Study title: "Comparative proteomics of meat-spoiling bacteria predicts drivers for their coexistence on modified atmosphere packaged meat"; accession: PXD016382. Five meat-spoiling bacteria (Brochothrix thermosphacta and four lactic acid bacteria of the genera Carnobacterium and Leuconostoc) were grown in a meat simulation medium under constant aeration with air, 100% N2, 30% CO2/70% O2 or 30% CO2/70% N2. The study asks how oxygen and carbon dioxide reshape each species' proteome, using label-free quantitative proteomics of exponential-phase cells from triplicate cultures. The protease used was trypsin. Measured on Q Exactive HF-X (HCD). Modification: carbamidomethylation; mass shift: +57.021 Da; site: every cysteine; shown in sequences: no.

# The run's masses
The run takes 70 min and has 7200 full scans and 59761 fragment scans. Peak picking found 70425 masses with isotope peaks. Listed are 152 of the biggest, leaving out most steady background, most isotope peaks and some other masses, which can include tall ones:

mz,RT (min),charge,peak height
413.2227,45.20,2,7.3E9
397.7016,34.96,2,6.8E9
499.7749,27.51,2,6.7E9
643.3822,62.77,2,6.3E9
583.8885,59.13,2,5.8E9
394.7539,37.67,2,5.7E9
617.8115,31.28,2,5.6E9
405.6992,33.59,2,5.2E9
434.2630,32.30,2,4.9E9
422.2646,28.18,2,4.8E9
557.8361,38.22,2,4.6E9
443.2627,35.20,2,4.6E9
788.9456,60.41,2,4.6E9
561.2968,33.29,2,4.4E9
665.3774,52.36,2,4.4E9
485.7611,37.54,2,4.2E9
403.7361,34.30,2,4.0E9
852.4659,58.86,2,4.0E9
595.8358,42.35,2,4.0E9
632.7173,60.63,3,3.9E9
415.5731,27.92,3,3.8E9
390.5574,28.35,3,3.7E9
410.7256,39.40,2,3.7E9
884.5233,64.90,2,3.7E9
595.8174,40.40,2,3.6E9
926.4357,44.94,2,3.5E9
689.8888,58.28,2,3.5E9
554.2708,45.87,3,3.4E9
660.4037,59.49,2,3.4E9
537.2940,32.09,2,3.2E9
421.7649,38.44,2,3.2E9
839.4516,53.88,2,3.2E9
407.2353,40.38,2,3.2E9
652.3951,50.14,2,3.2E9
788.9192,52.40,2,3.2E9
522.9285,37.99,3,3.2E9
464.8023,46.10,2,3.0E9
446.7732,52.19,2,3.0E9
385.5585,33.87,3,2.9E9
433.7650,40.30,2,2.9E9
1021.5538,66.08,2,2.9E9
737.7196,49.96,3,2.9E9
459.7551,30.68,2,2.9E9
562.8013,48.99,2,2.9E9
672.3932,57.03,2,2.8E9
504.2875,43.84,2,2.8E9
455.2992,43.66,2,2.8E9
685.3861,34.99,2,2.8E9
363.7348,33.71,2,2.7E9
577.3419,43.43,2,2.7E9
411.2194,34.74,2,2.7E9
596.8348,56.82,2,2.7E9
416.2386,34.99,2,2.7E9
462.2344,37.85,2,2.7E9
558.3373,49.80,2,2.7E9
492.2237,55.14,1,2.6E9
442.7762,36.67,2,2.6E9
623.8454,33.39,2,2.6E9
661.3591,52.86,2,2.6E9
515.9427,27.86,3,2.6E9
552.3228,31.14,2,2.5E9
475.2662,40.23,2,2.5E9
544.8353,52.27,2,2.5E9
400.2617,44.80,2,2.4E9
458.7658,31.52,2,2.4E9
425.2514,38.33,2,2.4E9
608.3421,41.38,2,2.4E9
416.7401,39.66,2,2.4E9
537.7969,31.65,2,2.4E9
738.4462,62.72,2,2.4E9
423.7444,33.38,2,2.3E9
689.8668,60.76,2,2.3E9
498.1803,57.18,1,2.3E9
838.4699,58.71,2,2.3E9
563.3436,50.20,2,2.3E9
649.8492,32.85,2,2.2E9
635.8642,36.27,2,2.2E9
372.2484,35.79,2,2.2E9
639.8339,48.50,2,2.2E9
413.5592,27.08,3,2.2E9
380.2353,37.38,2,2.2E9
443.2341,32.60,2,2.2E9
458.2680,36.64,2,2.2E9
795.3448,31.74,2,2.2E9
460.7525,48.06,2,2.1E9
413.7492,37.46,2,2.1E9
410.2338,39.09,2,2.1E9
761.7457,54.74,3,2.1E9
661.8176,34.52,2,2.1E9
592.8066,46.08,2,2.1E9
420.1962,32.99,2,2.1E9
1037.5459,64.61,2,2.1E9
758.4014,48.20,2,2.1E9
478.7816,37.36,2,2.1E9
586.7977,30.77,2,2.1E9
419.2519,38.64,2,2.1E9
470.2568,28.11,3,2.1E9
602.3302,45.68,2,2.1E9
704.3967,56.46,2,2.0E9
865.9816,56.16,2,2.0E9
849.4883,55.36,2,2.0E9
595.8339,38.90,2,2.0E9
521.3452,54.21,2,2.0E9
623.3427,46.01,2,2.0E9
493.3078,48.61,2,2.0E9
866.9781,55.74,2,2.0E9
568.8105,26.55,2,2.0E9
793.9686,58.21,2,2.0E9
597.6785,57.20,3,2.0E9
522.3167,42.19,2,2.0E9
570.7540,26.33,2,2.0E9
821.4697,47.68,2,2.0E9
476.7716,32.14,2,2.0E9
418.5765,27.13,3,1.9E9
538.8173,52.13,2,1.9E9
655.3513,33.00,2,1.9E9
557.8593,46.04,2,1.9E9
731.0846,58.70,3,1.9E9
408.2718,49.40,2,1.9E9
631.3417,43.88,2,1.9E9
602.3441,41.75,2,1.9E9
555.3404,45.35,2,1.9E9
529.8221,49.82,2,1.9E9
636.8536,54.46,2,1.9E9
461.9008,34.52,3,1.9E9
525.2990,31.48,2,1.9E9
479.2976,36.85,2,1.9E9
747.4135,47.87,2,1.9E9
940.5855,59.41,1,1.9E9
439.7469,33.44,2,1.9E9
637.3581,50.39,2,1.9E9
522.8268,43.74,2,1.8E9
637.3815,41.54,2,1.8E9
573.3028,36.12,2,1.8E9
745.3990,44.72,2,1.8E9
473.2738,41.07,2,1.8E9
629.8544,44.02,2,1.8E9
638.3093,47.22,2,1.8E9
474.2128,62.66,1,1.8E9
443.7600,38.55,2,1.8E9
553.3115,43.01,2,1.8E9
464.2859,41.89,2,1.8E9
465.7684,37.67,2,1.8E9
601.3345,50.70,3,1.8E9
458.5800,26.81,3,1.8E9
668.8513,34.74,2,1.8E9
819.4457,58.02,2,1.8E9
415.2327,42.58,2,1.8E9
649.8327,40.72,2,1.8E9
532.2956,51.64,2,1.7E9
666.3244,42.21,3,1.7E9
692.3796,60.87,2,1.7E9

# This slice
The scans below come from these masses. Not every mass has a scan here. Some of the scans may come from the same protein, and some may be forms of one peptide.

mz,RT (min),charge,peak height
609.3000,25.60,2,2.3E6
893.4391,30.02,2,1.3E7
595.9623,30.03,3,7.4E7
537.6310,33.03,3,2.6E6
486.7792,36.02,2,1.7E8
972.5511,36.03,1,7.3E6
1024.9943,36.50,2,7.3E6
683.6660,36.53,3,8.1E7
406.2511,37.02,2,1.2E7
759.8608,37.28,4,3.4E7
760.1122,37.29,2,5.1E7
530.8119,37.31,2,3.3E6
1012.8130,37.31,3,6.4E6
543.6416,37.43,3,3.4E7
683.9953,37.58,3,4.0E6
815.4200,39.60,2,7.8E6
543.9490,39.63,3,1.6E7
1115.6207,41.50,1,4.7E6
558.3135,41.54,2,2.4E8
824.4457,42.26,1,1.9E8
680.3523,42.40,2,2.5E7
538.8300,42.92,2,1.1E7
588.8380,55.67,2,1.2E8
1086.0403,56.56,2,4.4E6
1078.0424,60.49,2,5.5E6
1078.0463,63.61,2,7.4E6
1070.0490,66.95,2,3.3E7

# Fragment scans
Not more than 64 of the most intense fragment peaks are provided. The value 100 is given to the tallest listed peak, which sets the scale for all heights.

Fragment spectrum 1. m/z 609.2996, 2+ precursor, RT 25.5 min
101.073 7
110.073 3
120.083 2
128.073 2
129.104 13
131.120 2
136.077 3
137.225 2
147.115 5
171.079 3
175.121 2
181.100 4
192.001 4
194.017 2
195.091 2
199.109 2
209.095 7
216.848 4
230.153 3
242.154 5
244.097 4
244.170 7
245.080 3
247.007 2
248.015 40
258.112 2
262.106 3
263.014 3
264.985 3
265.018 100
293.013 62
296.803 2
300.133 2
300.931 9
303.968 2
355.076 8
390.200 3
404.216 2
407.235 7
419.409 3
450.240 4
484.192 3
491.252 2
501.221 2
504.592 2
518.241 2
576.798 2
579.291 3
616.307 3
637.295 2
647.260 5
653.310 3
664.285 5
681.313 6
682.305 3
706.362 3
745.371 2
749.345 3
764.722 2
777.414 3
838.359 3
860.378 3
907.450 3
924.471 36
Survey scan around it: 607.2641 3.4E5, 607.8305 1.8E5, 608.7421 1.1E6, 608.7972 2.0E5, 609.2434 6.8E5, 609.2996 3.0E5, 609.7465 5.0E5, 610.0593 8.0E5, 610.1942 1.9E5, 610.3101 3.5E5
Assignment: none found

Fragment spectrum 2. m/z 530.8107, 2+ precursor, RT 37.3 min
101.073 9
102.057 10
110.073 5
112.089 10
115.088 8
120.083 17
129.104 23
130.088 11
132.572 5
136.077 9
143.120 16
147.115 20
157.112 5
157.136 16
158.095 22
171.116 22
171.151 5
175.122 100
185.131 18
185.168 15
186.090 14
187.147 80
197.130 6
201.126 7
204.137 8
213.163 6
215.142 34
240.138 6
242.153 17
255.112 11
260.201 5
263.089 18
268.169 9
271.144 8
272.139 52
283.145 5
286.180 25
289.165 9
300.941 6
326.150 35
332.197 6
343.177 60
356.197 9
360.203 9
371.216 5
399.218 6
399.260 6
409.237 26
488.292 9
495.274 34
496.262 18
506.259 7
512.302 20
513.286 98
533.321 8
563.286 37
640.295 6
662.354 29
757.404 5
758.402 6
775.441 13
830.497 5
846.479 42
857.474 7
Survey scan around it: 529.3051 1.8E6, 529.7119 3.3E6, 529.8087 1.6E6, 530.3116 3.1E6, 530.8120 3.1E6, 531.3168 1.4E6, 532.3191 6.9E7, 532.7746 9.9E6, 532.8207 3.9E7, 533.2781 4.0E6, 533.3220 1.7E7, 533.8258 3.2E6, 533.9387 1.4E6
Assignment: TIALVGSSGAGK
Reliability: high
From: Small ribosomal subunit biogenesis GTPase RsgA (rsgA, A0A1D2KSK8)
Interpreted peaks:
- y1+, 147.115
- y2+, 204.137
- y4+, 332.197
- y6+, 506.259
- y7+, 563.286
- y8+, 662.354
- y9+, 775.441
- y10+, 846.479
- b2+, 215.142
- b3+, 286.180
- y1-H2O+, 129.104
- y1-NH3+, 130.088
- b2-H2O+, 197.130
- b3-H2O+, 268.169
- a2+, 187.147
- internal GAG, 186.090

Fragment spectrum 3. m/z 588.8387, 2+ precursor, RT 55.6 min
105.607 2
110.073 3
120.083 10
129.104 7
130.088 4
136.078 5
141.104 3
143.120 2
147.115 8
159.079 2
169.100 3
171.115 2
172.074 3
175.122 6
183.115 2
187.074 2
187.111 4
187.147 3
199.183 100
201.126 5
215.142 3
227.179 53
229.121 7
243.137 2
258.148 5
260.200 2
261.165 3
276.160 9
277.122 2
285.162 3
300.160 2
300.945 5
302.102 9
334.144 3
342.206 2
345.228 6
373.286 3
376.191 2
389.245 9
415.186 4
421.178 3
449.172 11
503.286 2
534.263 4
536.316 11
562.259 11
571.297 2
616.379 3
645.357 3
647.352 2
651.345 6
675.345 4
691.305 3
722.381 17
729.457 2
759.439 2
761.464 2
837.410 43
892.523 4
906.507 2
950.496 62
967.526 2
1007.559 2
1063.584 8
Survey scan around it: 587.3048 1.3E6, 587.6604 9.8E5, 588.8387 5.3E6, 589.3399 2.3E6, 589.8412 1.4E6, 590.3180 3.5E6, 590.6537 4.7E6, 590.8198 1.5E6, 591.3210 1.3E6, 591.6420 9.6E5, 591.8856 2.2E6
Assignment: LLIDADFIEK
Reliability: high
From: PTS fructose transporter subunit IIC (CNY62_08395, A0A291BZ62)
Interpreted peaks:
- y1+, 147.115
- y2+, 276.160
- y3+, 389.245
- y4+, 536.316
- y5+, 651.345
- y6+, 722.381
- y7+, 837.410
- y8+, 950.496
- y9+, 1063.584
- b2+, 227.179
- y1-H2O+, 129.104
- y1-NH3+, 130.088
- y2-H2O+, 258.148
- a2+, 199.183
- internal DA-CO, 159.079
- internal DA, 187.074
- internal ID-CO, 201.126
- internal IE-CO, 215.142
- internal ID, 229.121
- internal IE, 243.137
- internal FI, 261.165
- internal IDA, 300.160
- internal DAD, 302.102
- internal ADF, 334.144
- internal LID, 342.206
- internal DFI, 376.191
- internal IDAD, 415.186
- internal DADF, 449.172
- F immonium, 120.083

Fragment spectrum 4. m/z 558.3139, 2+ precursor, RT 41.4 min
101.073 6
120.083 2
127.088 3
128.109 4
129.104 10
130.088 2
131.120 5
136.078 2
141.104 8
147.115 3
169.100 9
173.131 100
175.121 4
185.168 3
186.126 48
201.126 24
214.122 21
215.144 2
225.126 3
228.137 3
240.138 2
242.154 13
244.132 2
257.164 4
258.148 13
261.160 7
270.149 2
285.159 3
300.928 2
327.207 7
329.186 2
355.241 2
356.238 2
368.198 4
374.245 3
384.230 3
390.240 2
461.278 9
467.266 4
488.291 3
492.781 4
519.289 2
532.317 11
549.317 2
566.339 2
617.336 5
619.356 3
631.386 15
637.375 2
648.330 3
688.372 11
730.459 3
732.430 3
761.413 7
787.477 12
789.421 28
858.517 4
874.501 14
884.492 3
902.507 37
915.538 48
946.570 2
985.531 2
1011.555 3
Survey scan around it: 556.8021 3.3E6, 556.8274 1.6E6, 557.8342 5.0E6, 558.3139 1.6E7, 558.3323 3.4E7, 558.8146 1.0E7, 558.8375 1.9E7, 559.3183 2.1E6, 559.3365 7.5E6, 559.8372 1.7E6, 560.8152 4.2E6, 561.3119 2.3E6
Assignment: NVLTAEEIAR
Reliability: high
From: PTS fructose transporter subunit IIC (CNY62_08395, A0A291BZ62)
Interpreted peaks:
- y1+, 175.121
- y4+, 488.291
- y5+, 617.336
- y6+, 688.372
- y7+, 789.421
- y8+, 902.507
- b2+, 214.122
- b3+, 327.207
- y8-H2O+, 884.492
- y9-NH3++, 492.781
- a2+, 186.126

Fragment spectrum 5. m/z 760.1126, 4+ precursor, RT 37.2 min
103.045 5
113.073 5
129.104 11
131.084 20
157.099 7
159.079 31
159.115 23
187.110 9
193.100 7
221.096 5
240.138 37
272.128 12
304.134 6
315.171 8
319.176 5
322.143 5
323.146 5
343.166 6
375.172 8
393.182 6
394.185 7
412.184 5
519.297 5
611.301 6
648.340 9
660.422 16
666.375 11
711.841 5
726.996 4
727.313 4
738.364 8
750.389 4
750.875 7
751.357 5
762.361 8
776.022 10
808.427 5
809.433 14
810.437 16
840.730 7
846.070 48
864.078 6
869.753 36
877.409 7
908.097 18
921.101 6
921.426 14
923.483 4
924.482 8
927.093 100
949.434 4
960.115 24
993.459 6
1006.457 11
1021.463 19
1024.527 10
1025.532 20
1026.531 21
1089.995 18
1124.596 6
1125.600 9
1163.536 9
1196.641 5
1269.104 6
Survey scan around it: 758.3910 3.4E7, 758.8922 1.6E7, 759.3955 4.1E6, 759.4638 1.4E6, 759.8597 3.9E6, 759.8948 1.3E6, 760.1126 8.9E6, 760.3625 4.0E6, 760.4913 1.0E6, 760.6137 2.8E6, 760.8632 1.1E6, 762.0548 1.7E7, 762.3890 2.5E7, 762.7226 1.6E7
Assignment: ASVGDAPIFHGSGSTETSNSKENDESIGSR selected as M+1
Reliability: high
From: PTS fructose transporter subunit IIC (CNY62_08395, A0A291BZ62)
Interpreted peaks:
- y3+, 319.176
- y5+, 519.297
- y6+, 648.340
- y8+, 877.409
- y9+, 1006.457
- y11++, 611.301
- y13++, 711.841
- y14++, 762.361
- y18++, 949.434
- y20++, 1021.463
- y21++, 1089.995
- y21+++, 726.996
- y22++, 1163.536
- y22+++, 776.022
- y24+++, 846.070
- y25+++, 869.753
- y26+++, 908.097
- y27+++, 927.093
- y28+++, 960.115
- b2+, 159.079
- b4+, 315.171
- b3-H2O+, 240.138
- b5-H2O+, 412.184
- a2+, 131.084
- internal VG-CO, 129.104
- internal VG, 157.099
- internal SV-CO, 159.115
- internal SV, 187.110
- internal VGD, 272.128
- internal VGDA, 343.166

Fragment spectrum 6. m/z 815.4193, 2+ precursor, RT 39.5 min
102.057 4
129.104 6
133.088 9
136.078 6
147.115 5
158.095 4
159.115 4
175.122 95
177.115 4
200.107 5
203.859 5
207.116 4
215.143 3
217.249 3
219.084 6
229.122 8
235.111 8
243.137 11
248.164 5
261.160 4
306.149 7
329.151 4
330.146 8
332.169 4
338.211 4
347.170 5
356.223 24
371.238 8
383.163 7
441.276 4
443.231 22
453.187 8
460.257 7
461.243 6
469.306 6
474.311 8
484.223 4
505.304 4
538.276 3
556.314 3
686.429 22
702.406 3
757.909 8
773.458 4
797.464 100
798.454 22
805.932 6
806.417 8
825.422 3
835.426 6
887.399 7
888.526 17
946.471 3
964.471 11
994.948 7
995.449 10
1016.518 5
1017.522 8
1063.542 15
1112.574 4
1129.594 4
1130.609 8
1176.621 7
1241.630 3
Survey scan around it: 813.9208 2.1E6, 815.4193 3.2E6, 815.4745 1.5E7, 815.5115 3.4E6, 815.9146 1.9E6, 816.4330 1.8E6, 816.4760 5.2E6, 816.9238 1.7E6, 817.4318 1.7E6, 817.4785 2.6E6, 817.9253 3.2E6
Assignment: DRPDEIVTSVEQNK
Reliability: fairly high
From: Putative pyrophosphohydrolase (yvdC, A0A1D2KGV2)
Interpreted peaks:
- y1+, 147.115
- y2+, 261.160
- y13++, 757.909
- b4+, 484.223
- b7+, 825.422
- b10+, 1112.574
- b11+, 1241.630
- y1-H2O+, 129.104
- y10-NH3+, 1129.594
- precursor-H2O++, 806.417
- E immonium, 102.057

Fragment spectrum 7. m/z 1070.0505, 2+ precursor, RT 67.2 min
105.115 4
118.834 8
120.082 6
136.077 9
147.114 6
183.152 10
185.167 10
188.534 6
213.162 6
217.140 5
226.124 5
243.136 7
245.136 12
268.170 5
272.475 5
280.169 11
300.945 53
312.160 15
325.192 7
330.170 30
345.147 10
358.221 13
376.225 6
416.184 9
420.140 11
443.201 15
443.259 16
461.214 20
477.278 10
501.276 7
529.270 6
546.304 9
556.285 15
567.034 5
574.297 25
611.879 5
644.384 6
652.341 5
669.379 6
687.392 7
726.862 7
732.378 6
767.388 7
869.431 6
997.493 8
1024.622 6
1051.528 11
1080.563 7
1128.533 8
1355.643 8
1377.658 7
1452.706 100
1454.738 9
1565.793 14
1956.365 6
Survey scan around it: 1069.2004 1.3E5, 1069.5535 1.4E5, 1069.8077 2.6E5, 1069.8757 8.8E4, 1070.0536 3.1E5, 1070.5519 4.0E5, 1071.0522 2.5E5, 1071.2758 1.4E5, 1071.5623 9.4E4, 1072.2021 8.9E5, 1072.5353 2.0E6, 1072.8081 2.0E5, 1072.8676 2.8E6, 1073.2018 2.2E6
Assignment: ISELMLPQVMVMDMTATTK
Reliability: fairly high
From: PTS fructose transporter subunit IIC (CNY62_08395, A0A291BZ62)
Interpreted peaks:
- y1+, 147.114
- y6+, 652.341
- y10+, 1128.533
- y12+, 1355.643
- y13+, 1452.706
- y13++, 726.862
- y14+, 1565.793
- b3+, 330.170
- b4+, 443.259
- b5+, 574.297
- b3-H2O+, 312.160
- b5-H2O+, 556.285
- a5+, 546.304
- internal PQV, 325.192
- internal LML, 358.221
- internal SELM, 461.214

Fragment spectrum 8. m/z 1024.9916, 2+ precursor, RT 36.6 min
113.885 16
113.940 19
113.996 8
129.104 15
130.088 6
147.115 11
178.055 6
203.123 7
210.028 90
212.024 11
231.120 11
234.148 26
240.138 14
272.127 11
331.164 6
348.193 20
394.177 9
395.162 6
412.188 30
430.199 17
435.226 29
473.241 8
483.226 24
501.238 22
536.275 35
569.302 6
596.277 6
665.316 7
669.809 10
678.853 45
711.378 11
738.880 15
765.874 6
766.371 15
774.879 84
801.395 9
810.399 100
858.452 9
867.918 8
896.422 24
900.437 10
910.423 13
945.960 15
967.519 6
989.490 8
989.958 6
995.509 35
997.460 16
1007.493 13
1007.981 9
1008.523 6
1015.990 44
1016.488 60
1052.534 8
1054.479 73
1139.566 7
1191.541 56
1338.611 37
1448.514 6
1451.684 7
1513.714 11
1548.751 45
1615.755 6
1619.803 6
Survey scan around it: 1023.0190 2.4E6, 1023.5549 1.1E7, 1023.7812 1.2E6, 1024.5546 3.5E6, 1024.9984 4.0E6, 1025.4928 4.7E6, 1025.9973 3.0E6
Assignment: ASVGDAPIFHGSGSTETSNSK
Reliability: high
From: PTS fructose transporter subunit IIC (CNY62_08395, A0A291BZ62)
Interpreted peaks:
- y1+, 147.115
- y2+, 234.148
- y3+, 348.193
- y4+, 435.226
- y5+, 536.275
- y6+, 665.316
- y7+, 766.371
- y9+, 910.423
- y10+, 997.460
- y11+, 1054.479
- y12+, 1191.541
- y12++, 596.277
- y13+, 1338.611
- y13++, 669.809
- y15+, 1548.751
- y15++, 774.879
- y16+, 1619.803
- y16++, 810.399
- y17++, 867.918
- y18++, 896.422
- y19++, 945.960
- b5+, 430.199
- b6+, 501.238
- b8+, 711.378
- b9+, 858.452
- b10+, 995.509
- b11+, 1052.534
- b12+, 1139.566
- b16+, 1513.714
- y1-H2O+, 129.104
- y1-NH3+, 130.088
- y3-NH3+, 331.164
- y15-H2O++, 765.874
- y16-H2O++, 801.395
- b3-H2O+, 240.138
- b5-H2O+, 412.188
- b6-H2O+, 483.226
- a6+, 473.241
- a10+, 967.519
- precursor-H2O++, 1015.990
- precursor-NH3++, 1016.488
- internal VGD, 272.127

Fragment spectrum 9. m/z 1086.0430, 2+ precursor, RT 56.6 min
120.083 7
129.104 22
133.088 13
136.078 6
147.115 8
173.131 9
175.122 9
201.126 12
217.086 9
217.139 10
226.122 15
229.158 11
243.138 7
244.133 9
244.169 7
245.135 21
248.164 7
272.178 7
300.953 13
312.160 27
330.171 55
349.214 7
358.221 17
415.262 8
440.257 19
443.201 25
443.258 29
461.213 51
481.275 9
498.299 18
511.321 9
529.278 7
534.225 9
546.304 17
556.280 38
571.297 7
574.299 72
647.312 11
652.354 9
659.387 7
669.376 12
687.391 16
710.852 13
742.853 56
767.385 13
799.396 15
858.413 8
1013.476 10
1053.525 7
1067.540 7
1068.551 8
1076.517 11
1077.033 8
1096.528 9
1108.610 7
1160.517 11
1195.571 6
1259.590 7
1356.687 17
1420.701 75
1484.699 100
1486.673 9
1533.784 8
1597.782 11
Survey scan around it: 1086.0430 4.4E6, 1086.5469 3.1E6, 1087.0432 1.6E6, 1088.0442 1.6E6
Compared with scan 7, this peptide measures about 31.98 Da heavier. Shared peaks include scan 7's b3+, b4+, b5+ and y1+. Moved by the same mass, divided by the ion's charge: scan 7's y10+ to 1160.517, y13+ to 1484.699, y13++ to 742.853, y14+ to 1597.782.
Assignment: ISELMLPQVM(+15.99)VM(+15.99)DMTATTK
Reliability: high
From: PTS fructose transporter subunit IIC (CNY62_08395, A0A291BZ62)
Interpreted peaks:
- y1+, 147.115
- y2+, 248.164
- y3+, 349.214
- y9+, 1013.476
- y10+, 1160.517
- y11+, 1259.590
- y13+, 1484.699
- y13++, 742.853
- y14+, 1597.782
- y14++, 799.396
- b2+, 201.126
- b3+, 330.171
- b4+, 443.258
- b5+, 574.299
- b6+, 687.391
- y1-H2O+, 129.104
- y13-CH4SO+, 1420.701
- y13-CH4SO++, 710.852
- y14-CH4SO+, 1533.784
- b3-H2O+, 312.160
- b6-H2O+, 669.376
- a2+, 173.131
- a4+, 415.262
- a5+, 546.304
- a6+, 659.387
- precursor-H2O++, 1077.033
- internal SE, 217.086
- internal LM-CO, 217.139
- internal PQ, 226.122
- internal EL, 243.138
- internal LM, 245.135
- internal LML, 358.221
- internal SELM, 461.213
- internal PQVM(+15.99)V, 571.297

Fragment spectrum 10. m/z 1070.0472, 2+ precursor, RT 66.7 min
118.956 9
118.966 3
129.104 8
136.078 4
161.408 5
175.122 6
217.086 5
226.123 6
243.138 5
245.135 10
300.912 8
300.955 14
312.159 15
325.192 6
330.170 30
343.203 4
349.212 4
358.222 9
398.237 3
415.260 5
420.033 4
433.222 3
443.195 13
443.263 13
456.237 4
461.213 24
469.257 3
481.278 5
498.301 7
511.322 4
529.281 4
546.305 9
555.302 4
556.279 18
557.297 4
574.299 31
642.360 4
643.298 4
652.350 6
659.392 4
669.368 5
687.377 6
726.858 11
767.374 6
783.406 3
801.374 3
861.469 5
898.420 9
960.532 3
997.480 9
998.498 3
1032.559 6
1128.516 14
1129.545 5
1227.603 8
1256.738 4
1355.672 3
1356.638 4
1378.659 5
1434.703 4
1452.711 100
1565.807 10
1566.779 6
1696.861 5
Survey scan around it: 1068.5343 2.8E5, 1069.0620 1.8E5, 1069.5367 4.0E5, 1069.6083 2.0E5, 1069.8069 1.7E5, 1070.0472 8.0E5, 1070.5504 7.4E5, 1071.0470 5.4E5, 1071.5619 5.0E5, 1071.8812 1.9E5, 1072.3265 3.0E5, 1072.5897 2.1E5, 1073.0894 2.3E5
The same precursor as scan 7 and at about the same time. The peaks in common include that scan's b4+, b5+, y6+, y10+, y12+, y13+, y13++ and y14+.
Assignment: ISELMLPQVMVMDMTATTK
Reliability: fairly high
From: PTS fructose transporter subunit IIC (CNY62_08395, A0A291BZ62)
Interpreted peaks:
- y3+, 349.212
- y6+, 652.350
- y7+, 767.374
- y8+, 898.420
- y9+, 997.480
- y10+, 1128.516
- y11+, 1227.603
- y12+, 1355.672
- y13+, 1452.711
- y13++, 726.858
- y14+, 1565.807
- y14++, 783.406
- b3+, 330.170
- b4+, 443.263
- b5+, 574.299
- b6+, 687.377
- y1-H2O+, 129.104
- y13-H2O+, 1434.703
- b3-H2O+, 312.159
- b6-H2O+, 669.368
- a4+, 415.260
- a5+, 546.305
- a6+, 659.392
- internal SE, 217.086
- internal PQ, 226.123
- internal EL, 243.138
- internal LM, 245.135
- internal PQV, 325.192
- internal LML, 358.222
- internal PQVM, 456.237
- internal SELM, 461.213
- internal PQVMV, 555.302

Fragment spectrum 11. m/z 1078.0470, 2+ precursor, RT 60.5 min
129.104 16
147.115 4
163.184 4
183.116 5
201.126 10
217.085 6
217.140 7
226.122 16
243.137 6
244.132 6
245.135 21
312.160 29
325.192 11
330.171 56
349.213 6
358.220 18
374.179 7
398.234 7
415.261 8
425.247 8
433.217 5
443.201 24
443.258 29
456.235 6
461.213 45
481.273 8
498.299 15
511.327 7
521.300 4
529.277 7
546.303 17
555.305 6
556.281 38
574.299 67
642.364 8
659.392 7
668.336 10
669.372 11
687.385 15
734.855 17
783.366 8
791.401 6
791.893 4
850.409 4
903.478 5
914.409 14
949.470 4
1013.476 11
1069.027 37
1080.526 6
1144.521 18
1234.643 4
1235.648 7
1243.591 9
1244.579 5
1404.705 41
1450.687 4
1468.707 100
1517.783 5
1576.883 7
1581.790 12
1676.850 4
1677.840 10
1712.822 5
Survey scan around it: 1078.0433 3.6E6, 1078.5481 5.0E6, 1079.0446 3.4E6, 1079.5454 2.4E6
Compared with scan 9, this peptide measures about 15.99 Da lighter. The peaks in common include that scan's b2+, b3+, b4+, b5+, b6+, y1+, y3+ and y9+. Shifted by that mass, divided by the ion's charge: scan 9's y10+ to 1144.521, y11+ to 1243.591, y13+ to 1468.707, y13++ to 734.855, y14+ to 1581.790.
Assignment: ISELMLPQVMVMDM(+15.99)TATTK
Reliability: high
From: PTS fructose transporter subunit IIC (CNY62_08395, A0A291BZ62)
Interpreted peaks:
- y1+, 147.115
- y3+, 349.213
- y5+, 521.300
- y6+, 668.336
- y7+, 783.366
- y8+, 914.409
- y9+, 1013.476
- y10+, 1144.521
- y11+, 1243.591
- y13+, 1468.707
- y13++, 734.855
- y14+, 1581.790
- y14++, 791.401
- y15+, 1712.822
- b2+, 201.126
- b3+, 330.171
- b4+, 443.258
- b5+, 574.299
- b6+, 687.385
- y1-H2O+, 129.104
- y8-CH4SO+, 850.409
- y10-CH4SO+, 1080.526
- y13-CH4SO+, 1404.705
- y13-H2O+, 1450.687
- y14-CH4SO+, 1517.783
- b2-H2O+, 183.116
- b3-H2O+, 312.160
- b4-H2O+, 425.247
- b6-H2O+, 669.372
- a4+, 415.261
- a5+, 546.303
- a6+, 659.392
- internal SE, 217.085
- internal LM-CO, 217.140
- internal PQ, 226.122
- internal EL, 243.137
- internal LM, 245.135
- internal PQV, 325.192
- internal LML, 358.220
- internal ELM, 374.179
- internal PQVM, 456.235
- internal SELM, 461.213
- internal PQVMV, 555.305

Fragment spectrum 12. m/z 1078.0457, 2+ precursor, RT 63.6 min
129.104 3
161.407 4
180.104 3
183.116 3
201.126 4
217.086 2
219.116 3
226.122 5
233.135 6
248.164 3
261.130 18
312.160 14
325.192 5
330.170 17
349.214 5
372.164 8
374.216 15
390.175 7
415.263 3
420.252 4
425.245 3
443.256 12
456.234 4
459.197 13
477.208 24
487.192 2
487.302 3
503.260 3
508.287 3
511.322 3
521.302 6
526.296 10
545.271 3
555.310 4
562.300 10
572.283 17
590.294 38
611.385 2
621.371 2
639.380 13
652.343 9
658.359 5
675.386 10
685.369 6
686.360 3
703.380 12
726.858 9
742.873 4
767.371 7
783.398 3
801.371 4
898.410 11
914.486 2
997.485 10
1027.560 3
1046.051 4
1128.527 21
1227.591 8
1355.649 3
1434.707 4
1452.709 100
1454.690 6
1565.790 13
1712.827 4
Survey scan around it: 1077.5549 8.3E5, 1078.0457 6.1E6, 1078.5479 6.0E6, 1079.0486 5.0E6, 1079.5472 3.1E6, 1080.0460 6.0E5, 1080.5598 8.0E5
Same precursor as scan 11, but 3 min later. A modification may sit on another residue here, which would move the fragments between the two sites. Recurring here: scan 11's b2+, b3+, b4+, y3+, y5+ and y15+.
Assignment: ISELM(+15.99)LPQVMVMDMTATTK
Reliability: high
From: PTS fructose transporter subunit IIC (CNY62_08395, A0A291BZ62)
Interpreted peaks:
- y2+, 248.164
- y3+, 349.214
- y4+, 420.252
- y5+, 521.302
- y6+, 652.343
- y7+, 767.371
- y8+, 898.410
- y9+, 997.485
- y10+, 1128.527
- y11+, 1227.591
- y12+, 1355.649
- y13+, 1452.709
- y13++, 726.858
- y14+, 1565.790
- y14++, 783.398
- y15+, 1712.827
- b2+, 201.126
- b3+, 330.170
- b4+, 443.256
- b5+, 590.294
- b6+, 703.380
- b9+, 1027.560
- y1-H2O+, 129.104
- y13-H2O+, 1434.707
- b2-H2O+, 183.116
- b3-H2O+, 312.160
- b4-H2O+, 425.245
- b5-CH4SO+, 526.296
- b5-H2O+, 572.283
- b6-CH4SO+, 639.380
- b6-H2O+, 685.369
- a4+, 415.263
- a5+, 562.300
- a6+, 675.386
- precursor-CH4SO++, 1046.051
- internal SE, 217.086
- internal PQ, 226.122
- internal LM(+15.99)-CO, 233.135
- internal LM(+15.99), 261.130
- internal PQV, 325.192
- internal ELM(+15.99)-H2O, 372.164
- internal LM(+15.99)L, 374.216
- internal ELM(+15.99), 390.175
- internal PQVM, 456.234
- internal SELM(+15.99), 477.208
- internal ELM(+15.99)L, 503.260

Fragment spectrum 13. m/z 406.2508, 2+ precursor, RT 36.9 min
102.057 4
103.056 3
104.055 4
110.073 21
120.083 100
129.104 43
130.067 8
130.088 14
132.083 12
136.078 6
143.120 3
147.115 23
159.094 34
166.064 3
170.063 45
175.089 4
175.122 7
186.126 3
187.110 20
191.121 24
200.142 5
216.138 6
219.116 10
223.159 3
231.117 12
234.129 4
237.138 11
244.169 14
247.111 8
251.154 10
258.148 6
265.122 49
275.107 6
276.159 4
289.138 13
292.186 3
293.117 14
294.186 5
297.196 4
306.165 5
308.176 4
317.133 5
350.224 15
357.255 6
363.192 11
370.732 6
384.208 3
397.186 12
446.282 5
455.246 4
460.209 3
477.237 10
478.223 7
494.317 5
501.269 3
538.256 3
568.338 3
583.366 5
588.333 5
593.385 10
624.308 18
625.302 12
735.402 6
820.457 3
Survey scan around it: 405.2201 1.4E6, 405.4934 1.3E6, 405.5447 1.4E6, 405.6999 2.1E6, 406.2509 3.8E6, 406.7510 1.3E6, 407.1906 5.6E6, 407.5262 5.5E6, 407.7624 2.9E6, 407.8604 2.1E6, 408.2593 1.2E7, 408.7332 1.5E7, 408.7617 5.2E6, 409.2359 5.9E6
Assignment: AFVHLPK
Reliability: high
From: PTS fructose transporter subunit IIC (CNY62_08395, A0A291BZ62)
Interpreted peaks:
- y1+, 147.115
- y2+, 244.169
- y3+, 357.255
- y4+, 494.317
- y5+, 593.385
- y5++, 297.196
- y6++, 370.732
- b2+, 219.116
- b4+, 455.246
- b5+, 568.338
- y1-H2O+, 129.104
- y1-NH3+, 130.088
- a2+, 191.121
- internal VHL, 350.224
- internal FVH, 384.208
- H immonium, 110.073
- F immonium, 120.083

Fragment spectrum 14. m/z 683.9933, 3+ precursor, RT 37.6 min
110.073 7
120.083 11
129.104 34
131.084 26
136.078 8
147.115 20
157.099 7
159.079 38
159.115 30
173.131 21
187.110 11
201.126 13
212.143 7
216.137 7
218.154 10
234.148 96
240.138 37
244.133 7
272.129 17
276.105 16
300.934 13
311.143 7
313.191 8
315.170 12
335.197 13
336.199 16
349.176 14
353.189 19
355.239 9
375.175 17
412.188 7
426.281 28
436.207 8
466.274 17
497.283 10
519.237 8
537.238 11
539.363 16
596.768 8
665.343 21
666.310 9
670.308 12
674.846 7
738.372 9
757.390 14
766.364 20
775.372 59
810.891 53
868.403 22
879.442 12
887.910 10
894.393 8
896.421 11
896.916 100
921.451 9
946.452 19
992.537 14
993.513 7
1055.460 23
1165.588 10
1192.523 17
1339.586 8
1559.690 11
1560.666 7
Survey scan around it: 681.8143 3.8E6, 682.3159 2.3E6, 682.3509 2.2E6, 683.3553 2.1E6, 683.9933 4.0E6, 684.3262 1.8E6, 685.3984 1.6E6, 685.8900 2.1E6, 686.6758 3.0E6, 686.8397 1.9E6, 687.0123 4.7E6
Compared with scan 8, this peptide measures about 0.99 Da heavier. Recurring here: that scan's y1+ and y2+. Moved by the same mass: scan 8's y3+ to 349.176, y4+ to 436.207, y6+ to 666.310, y11+ to 1055.460, y12+ to 1192.523.
Assignment: ASVGDAPIFHGSGSTETSN(+0.98)SK
Reliability: high
From: PTS fructose transporter subunit IIC (CNY62_08395, A0A291BZ62)
Interpreted peaks:
- y1+, 147.115
- y2+, 234.148
- y3+, 349.176
- y4+, 436.207
- y6+, 666.310
- y11+, 1055.460
- y12+, 1192.523
- y12++, 596.768
- y13+, 1339.586
- y13++, 670.308
- y15++, 775.372
- y16++, 810.891
- y17++, 868.403
- y18++, 896.916
- y19++, 946.452
- b2+, 159.079
- b4+, 315.170
- y1-H2O+, 129.104
- y2-H2O+, 216.137
- y7-H2O++, 375.175
- y15-H2O++, 766.364
- y18-H2O++, 887.910
- b3-H2O+, 240.138
- b5-H2O+, 412.188
- a2+, 131.084
- internal VG, 157.099
- internal SV-CO, 159.115
- internal SV, 187.110
- internal SVG, 244.133
- internal VGD, 272.129
- H immonium, 110.073
- F immonium, 120.083

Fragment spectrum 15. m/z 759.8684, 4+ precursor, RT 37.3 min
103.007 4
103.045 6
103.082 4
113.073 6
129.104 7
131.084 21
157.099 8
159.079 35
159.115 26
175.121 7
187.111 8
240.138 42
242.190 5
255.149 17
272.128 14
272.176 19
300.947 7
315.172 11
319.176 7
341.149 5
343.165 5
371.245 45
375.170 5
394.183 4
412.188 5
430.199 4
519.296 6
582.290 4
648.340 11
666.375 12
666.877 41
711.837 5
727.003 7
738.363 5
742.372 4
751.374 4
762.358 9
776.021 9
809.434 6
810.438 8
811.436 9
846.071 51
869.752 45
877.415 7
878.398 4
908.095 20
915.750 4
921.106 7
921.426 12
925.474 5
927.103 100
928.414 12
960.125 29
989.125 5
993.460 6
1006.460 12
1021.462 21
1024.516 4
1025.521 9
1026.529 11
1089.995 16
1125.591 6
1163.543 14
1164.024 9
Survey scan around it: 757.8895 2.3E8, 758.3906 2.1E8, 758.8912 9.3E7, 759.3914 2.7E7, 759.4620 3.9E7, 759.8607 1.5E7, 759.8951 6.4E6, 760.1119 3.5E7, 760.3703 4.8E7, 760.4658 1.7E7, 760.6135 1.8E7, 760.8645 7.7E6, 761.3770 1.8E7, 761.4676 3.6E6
Compared with scan 8, the neutral mass is about 987.48 Da heavier. Recurring here: scan 8's b5+. Shifted by that mass, divided by the ion's charge: that scan's y12++ to 1089.995 (y21++ here), y13++ to 1163.543 (y22++ here).
Assignment: ASVGDAPIFHGSGSTETSNSKENDESIGSR
Reliability: fairly high
From: PTS fructose transporter subunit IIC (CNY62_08395, A0A291BZ62)
Interpreted peaks:
- y1+, 175.121
- y3+, 319.176
- y5+, 519.296
- y6+, 648.340
- y8+, 877.415
- y9+, 1006.460
- y13++, 711.837
- y14++, 762.358
- y20++, 1021.462
- y21++, 1089.995
- y21+++, 727.003
- y22++, 1163.543
- y22+++, 776.021
- y24+++, 846.071
- y25+++, 869.752
- y26+++, 908.095
- y27+++, 927.103
- y28+++, 960.125
- y29+++, 989.125
- b2+, 159.079
- b4+, 315.172
- b5+, 430.199
- b3-H2O+, 240.138
- b5-H2O+, 412.188
- a2+, 131.084
- internal VG-CO, 129.104
- internal VG, 157.099
- internal SV-CO, 159.115
- internal SV, 187.111
- internal VGD, 272.128
- internal GDAP, 341.149
- internal VGDA, 343.165

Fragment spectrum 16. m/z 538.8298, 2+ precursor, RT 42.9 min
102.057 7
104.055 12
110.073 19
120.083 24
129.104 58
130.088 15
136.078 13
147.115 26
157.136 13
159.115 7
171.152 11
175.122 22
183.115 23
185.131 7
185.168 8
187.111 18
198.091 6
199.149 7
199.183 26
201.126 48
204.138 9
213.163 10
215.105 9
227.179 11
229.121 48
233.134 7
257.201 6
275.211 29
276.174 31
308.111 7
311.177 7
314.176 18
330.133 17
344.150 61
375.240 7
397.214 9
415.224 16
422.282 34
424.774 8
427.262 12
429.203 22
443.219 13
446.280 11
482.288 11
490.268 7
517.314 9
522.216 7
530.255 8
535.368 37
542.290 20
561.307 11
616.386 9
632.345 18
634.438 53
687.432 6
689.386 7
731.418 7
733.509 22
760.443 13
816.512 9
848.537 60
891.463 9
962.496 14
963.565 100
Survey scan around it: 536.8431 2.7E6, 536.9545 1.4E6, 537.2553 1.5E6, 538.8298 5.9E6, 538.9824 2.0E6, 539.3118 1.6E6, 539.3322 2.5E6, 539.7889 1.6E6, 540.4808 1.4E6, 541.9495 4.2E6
Assignment: IDDVVLFKK
Reliability: high
From: PTS fructose transporter subunit IIC (CNY62_08395, A0A291BZ62)
Interpreted peaks:
- y1+, 147.115
- y2+, 275.211
- y3+, 422.282
- y4+, 535.368
- y5+, 634.438
- y6+, 733.509
- y7+, 848.537
- y7++, 424.774
- y8+, 963.565
- y8++, 482.288
- b2+, 229.121
- b3+, 344.150
- b4+, 443.219
- b5+, 542.290
- y1-H2O+, 129.104
- y1-NH3+, 130.088
- y2-H2O+, 257.201
- a2+, 201.126
- a4+, 415.224
- internal VV-CO, 171.152
- internal VL-CO, 185.168
- internal DV-CO, 187.111
- internal VV, 199.149
- internal VL, 213.163
- internal DV, 215.105
- internal FK, 276.174
- internal DVV, 314.176
- internal DDV, 330.133
- internal DVVL, 427.262
- internal DDVV, 429.203
- F immonium, 120.083

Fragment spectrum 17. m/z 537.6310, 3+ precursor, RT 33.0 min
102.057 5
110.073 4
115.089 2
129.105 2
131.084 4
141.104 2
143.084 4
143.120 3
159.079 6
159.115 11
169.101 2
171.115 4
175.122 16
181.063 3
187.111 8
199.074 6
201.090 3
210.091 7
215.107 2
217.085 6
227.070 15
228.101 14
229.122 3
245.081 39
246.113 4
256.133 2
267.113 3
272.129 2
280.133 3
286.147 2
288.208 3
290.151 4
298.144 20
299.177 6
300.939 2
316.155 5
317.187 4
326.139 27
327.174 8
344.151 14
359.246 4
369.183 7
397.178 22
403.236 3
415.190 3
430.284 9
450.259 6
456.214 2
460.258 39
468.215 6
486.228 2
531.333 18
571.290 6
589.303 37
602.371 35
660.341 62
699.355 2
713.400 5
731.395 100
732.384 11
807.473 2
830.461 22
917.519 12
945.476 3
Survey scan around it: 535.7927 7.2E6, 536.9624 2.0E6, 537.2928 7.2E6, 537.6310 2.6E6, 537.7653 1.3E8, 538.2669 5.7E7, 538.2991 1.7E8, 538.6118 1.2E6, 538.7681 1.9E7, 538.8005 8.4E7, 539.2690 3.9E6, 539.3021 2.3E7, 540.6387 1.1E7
Assignment: unknown

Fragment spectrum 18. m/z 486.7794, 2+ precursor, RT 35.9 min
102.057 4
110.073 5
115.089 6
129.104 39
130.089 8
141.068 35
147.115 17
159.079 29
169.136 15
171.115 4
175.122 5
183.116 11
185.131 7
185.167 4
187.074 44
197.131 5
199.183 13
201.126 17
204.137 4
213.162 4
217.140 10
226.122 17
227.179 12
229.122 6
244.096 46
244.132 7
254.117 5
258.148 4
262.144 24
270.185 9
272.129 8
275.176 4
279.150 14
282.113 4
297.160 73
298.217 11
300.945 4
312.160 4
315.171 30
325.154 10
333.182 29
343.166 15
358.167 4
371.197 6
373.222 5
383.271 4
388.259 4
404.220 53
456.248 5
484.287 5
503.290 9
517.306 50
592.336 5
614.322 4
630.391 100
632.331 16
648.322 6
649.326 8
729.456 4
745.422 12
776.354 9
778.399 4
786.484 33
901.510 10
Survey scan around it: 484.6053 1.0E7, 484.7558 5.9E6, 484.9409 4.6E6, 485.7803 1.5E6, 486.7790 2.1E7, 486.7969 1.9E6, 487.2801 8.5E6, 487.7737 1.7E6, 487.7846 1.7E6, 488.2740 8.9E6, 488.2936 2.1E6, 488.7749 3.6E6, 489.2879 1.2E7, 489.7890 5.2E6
Assignment: ADGVIIAADK
Reliability: high
From: PTS fructose transporter subunit IIC (CNY62_08395, A0A291BZ62)
Interpreted peaks:
- y1+, 147.115
- y2+, 262.144
- y3+, 333.182
- y4+, 404.220
- y5+, 517.306
- y6+, 630.391
- y7+, 729.456
- y8+, 786.484
- y9+, 901.510
- b2+, 187.074
- b3+, 244.096
- b4+, 343.166
- b5+, 456.248
- y1-H2O+, 129.104
- y1-NH3+, 130.089
- y2-H2O+, 244.132
- y3-H2O+, 315.171
- b4-H2O+, 325.154
- a2+, 159.079
- internal IA, 185.131
- internal VI-CO, 185.167
- internal II-CO, 199.183
- internal VI, 213.162
- internal II, 227.179
- internal GVI, 270.185
- internal DGV, 272.129
- internal IIA, 298.217
- internal IAAD, 371.197
- internal GVII, 383.271

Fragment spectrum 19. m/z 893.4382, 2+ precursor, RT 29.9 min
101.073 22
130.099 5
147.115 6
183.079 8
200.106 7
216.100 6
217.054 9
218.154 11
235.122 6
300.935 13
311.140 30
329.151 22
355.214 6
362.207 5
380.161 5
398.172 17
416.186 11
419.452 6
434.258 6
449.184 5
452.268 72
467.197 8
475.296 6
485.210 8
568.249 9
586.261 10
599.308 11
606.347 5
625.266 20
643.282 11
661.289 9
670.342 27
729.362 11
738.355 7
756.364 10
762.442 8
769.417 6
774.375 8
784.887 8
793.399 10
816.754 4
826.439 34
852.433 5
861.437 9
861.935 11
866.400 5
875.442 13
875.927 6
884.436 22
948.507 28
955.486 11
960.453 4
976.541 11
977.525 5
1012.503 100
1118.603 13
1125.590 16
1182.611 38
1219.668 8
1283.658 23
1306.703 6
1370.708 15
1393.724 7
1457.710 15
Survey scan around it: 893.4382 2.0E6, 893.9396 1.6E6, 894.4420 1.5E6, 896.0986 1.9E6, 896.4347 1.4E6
Assignment: EAQSSTGIGEGVAM(+15.99)PHAK
Reliability: high
From: PTS fructose transporter subunit IIC (CNY62_08395, A0A291BZ62)
Interpreted peaks:
- y1+, 147.115
- y2+, 218.154
- y3+, 355.214
- y4+, 452.268
- y5+, 599.308
- y6+, 670.342
- y7+, 769.417
- y8+, 826.439
- y9+, 955.486
- y10+, 1012.503
- y11+, 1125.590
- y12+, 1182.611
- y13+, 1283.658
- y14+, 1370.708
- y15++, 729.362
- y16++, 793.399
- b3+, 329.151
- b4+, 416.186
- b7+, 661.289
- b8+, 774.375
- y4-H2O+, 434.258
- y6-CH4SO+, 606.347
- y8-CH4SO+, 762.442
- y10-CH4SO+, 948.507
- y13-CH4SO+, 1219.668
- y14-CH4SO+, 1306.703
- y15-CH4SO+, 1393.724
- y16-NH3++, 784.887
- b2-H2O+, 183.079
- b3-H2O+, 311.140
- b4-H2O+, 398.172
- b5-H2O+, 485.210
- b6-H2O+, 586.261
- b7-H2O+, 643.282
- b8-H2O+, 756.364
- precursor-CH4SO++, 861.437
- precursor-H2O++, 884.436
- internal AQ, 200.106
- internal QS, 216.100
- internal PH, 235.122
- Q immonium, 101.073
- precursor-CH4SO++ iso1, 861.935

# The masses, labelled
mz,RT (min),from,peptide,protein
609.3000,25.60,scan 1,unassigned,-
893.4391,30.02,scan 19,EAQSSTGIGEGVAM(+15.99)PHAK,PTS fructose transporter subunit IIC (A0A291BZ62)
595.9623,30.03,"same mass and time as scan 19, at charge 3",EAQSSTGIGEGVAM(+15.99)PHAK,PTS fructose transporter subunit IIC (A0A291BZ62)
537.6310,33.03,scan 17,unassigned,-
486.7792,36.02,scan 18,ADGVIIAADK,PTS fructose transporter subunit IIC (A0A291BZ62)
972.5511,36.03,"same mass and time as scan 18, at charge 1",ADGVIIAADK,PTS fructose transporter subunit IIC (A0A291BZ62)
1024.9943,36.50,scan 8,ASVGDAPIFHGSGSTETSNSK,PTS fructose transporter subunit IIC (A0A291BZ62)
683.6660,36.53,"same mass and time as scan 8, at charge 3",ASVGDAPIFHGSGSTETSNSK,PTS fructose transporter subunit IIC (A0A291BZ62)
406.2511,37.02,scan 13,AFVHLPK,PTS fructose transporter subunit IIC (A0A291BZ62)
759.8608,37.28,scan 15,ASVGDAPIFHGSGSTETSNSKENDESIGSR,PTS fructose transporter subunit IIC (A0A291BZ62)
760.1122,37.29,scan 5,ASVGDAPIFHGSGSTETSNSKENDESIGSR selected as M+1,PTS fructose transporter subunit IIC (A0A291BZ62)
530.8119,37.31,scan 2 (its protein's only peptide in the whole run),TIALVGSSGAGK,rsgA (rests on one peptide)
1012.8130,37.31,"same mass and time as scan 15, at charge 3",ASVGDAPIFHGSGSTETSNSKENDESIGSR,PTS fructose transporter subunit IIC (A0A291BZ62)
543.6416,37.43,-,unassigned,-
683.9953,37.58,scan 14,ASVGDAPIFHGSGSTETSN(+0.98)SK,PTS fructose transporter subunit IIC (A0A291BZ62)
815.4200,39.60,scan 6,DRPDEIVTSVEQNK,yvdC
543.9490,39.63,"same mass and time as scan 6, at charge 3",DRPDEIVTSVEQNK,yvdC
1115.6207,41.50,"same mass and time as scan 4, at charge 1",NVLTAEEIAR,PTS fructose transporter subunit IIC (A0A291BZ62)
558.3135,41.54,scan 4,NVLTAEEIAR,PTS fructose transporter subunit IIC (A0A291BZ62)
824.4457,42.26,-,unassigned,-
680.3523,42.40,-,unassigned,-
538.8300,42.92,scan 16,IDDVVLFKK,PTS fructose transporter subunit IIC (A0A291BZ62)
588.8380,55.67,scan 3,LLIDADFIEK,PTS fructose transporter subunit IIC (A0A291BZ62)
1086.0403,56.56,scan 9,ISELMLPQVM(+15.99)VM(+15.99)DMTATTK,PTS fructose transporter subunit IIC (A0A291BZ62)
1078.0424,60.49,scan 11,ISELMLPQVMVMDM(+15.99)TATTK,PTS fructose transporter subunit IIC (A0A291BZ62)
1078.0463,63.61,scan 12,ISELM(+15.99)LPQVMVMDMTATTK,PTS fructose transporter subunit IIC (A0A291BZ62)
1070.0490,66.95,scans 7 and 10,ISELMLPQVMVMDMTATTK,PTS fructose transporter subunit IIC (A0A291BZ62)

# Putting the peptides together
- Scans 3, 4, 5, 7, 8, 9, 10, 11, 12, 13, 14, 15, 16, 18 and 19: 9 peptides of PTS fructose transporter subunit IIC (CNY62_08395, A0A291BZ62). These scans cover residues 3-21, 38-46, 52-69, 123-132, 213-232, 263-292 and 404-410 of its 628 residues.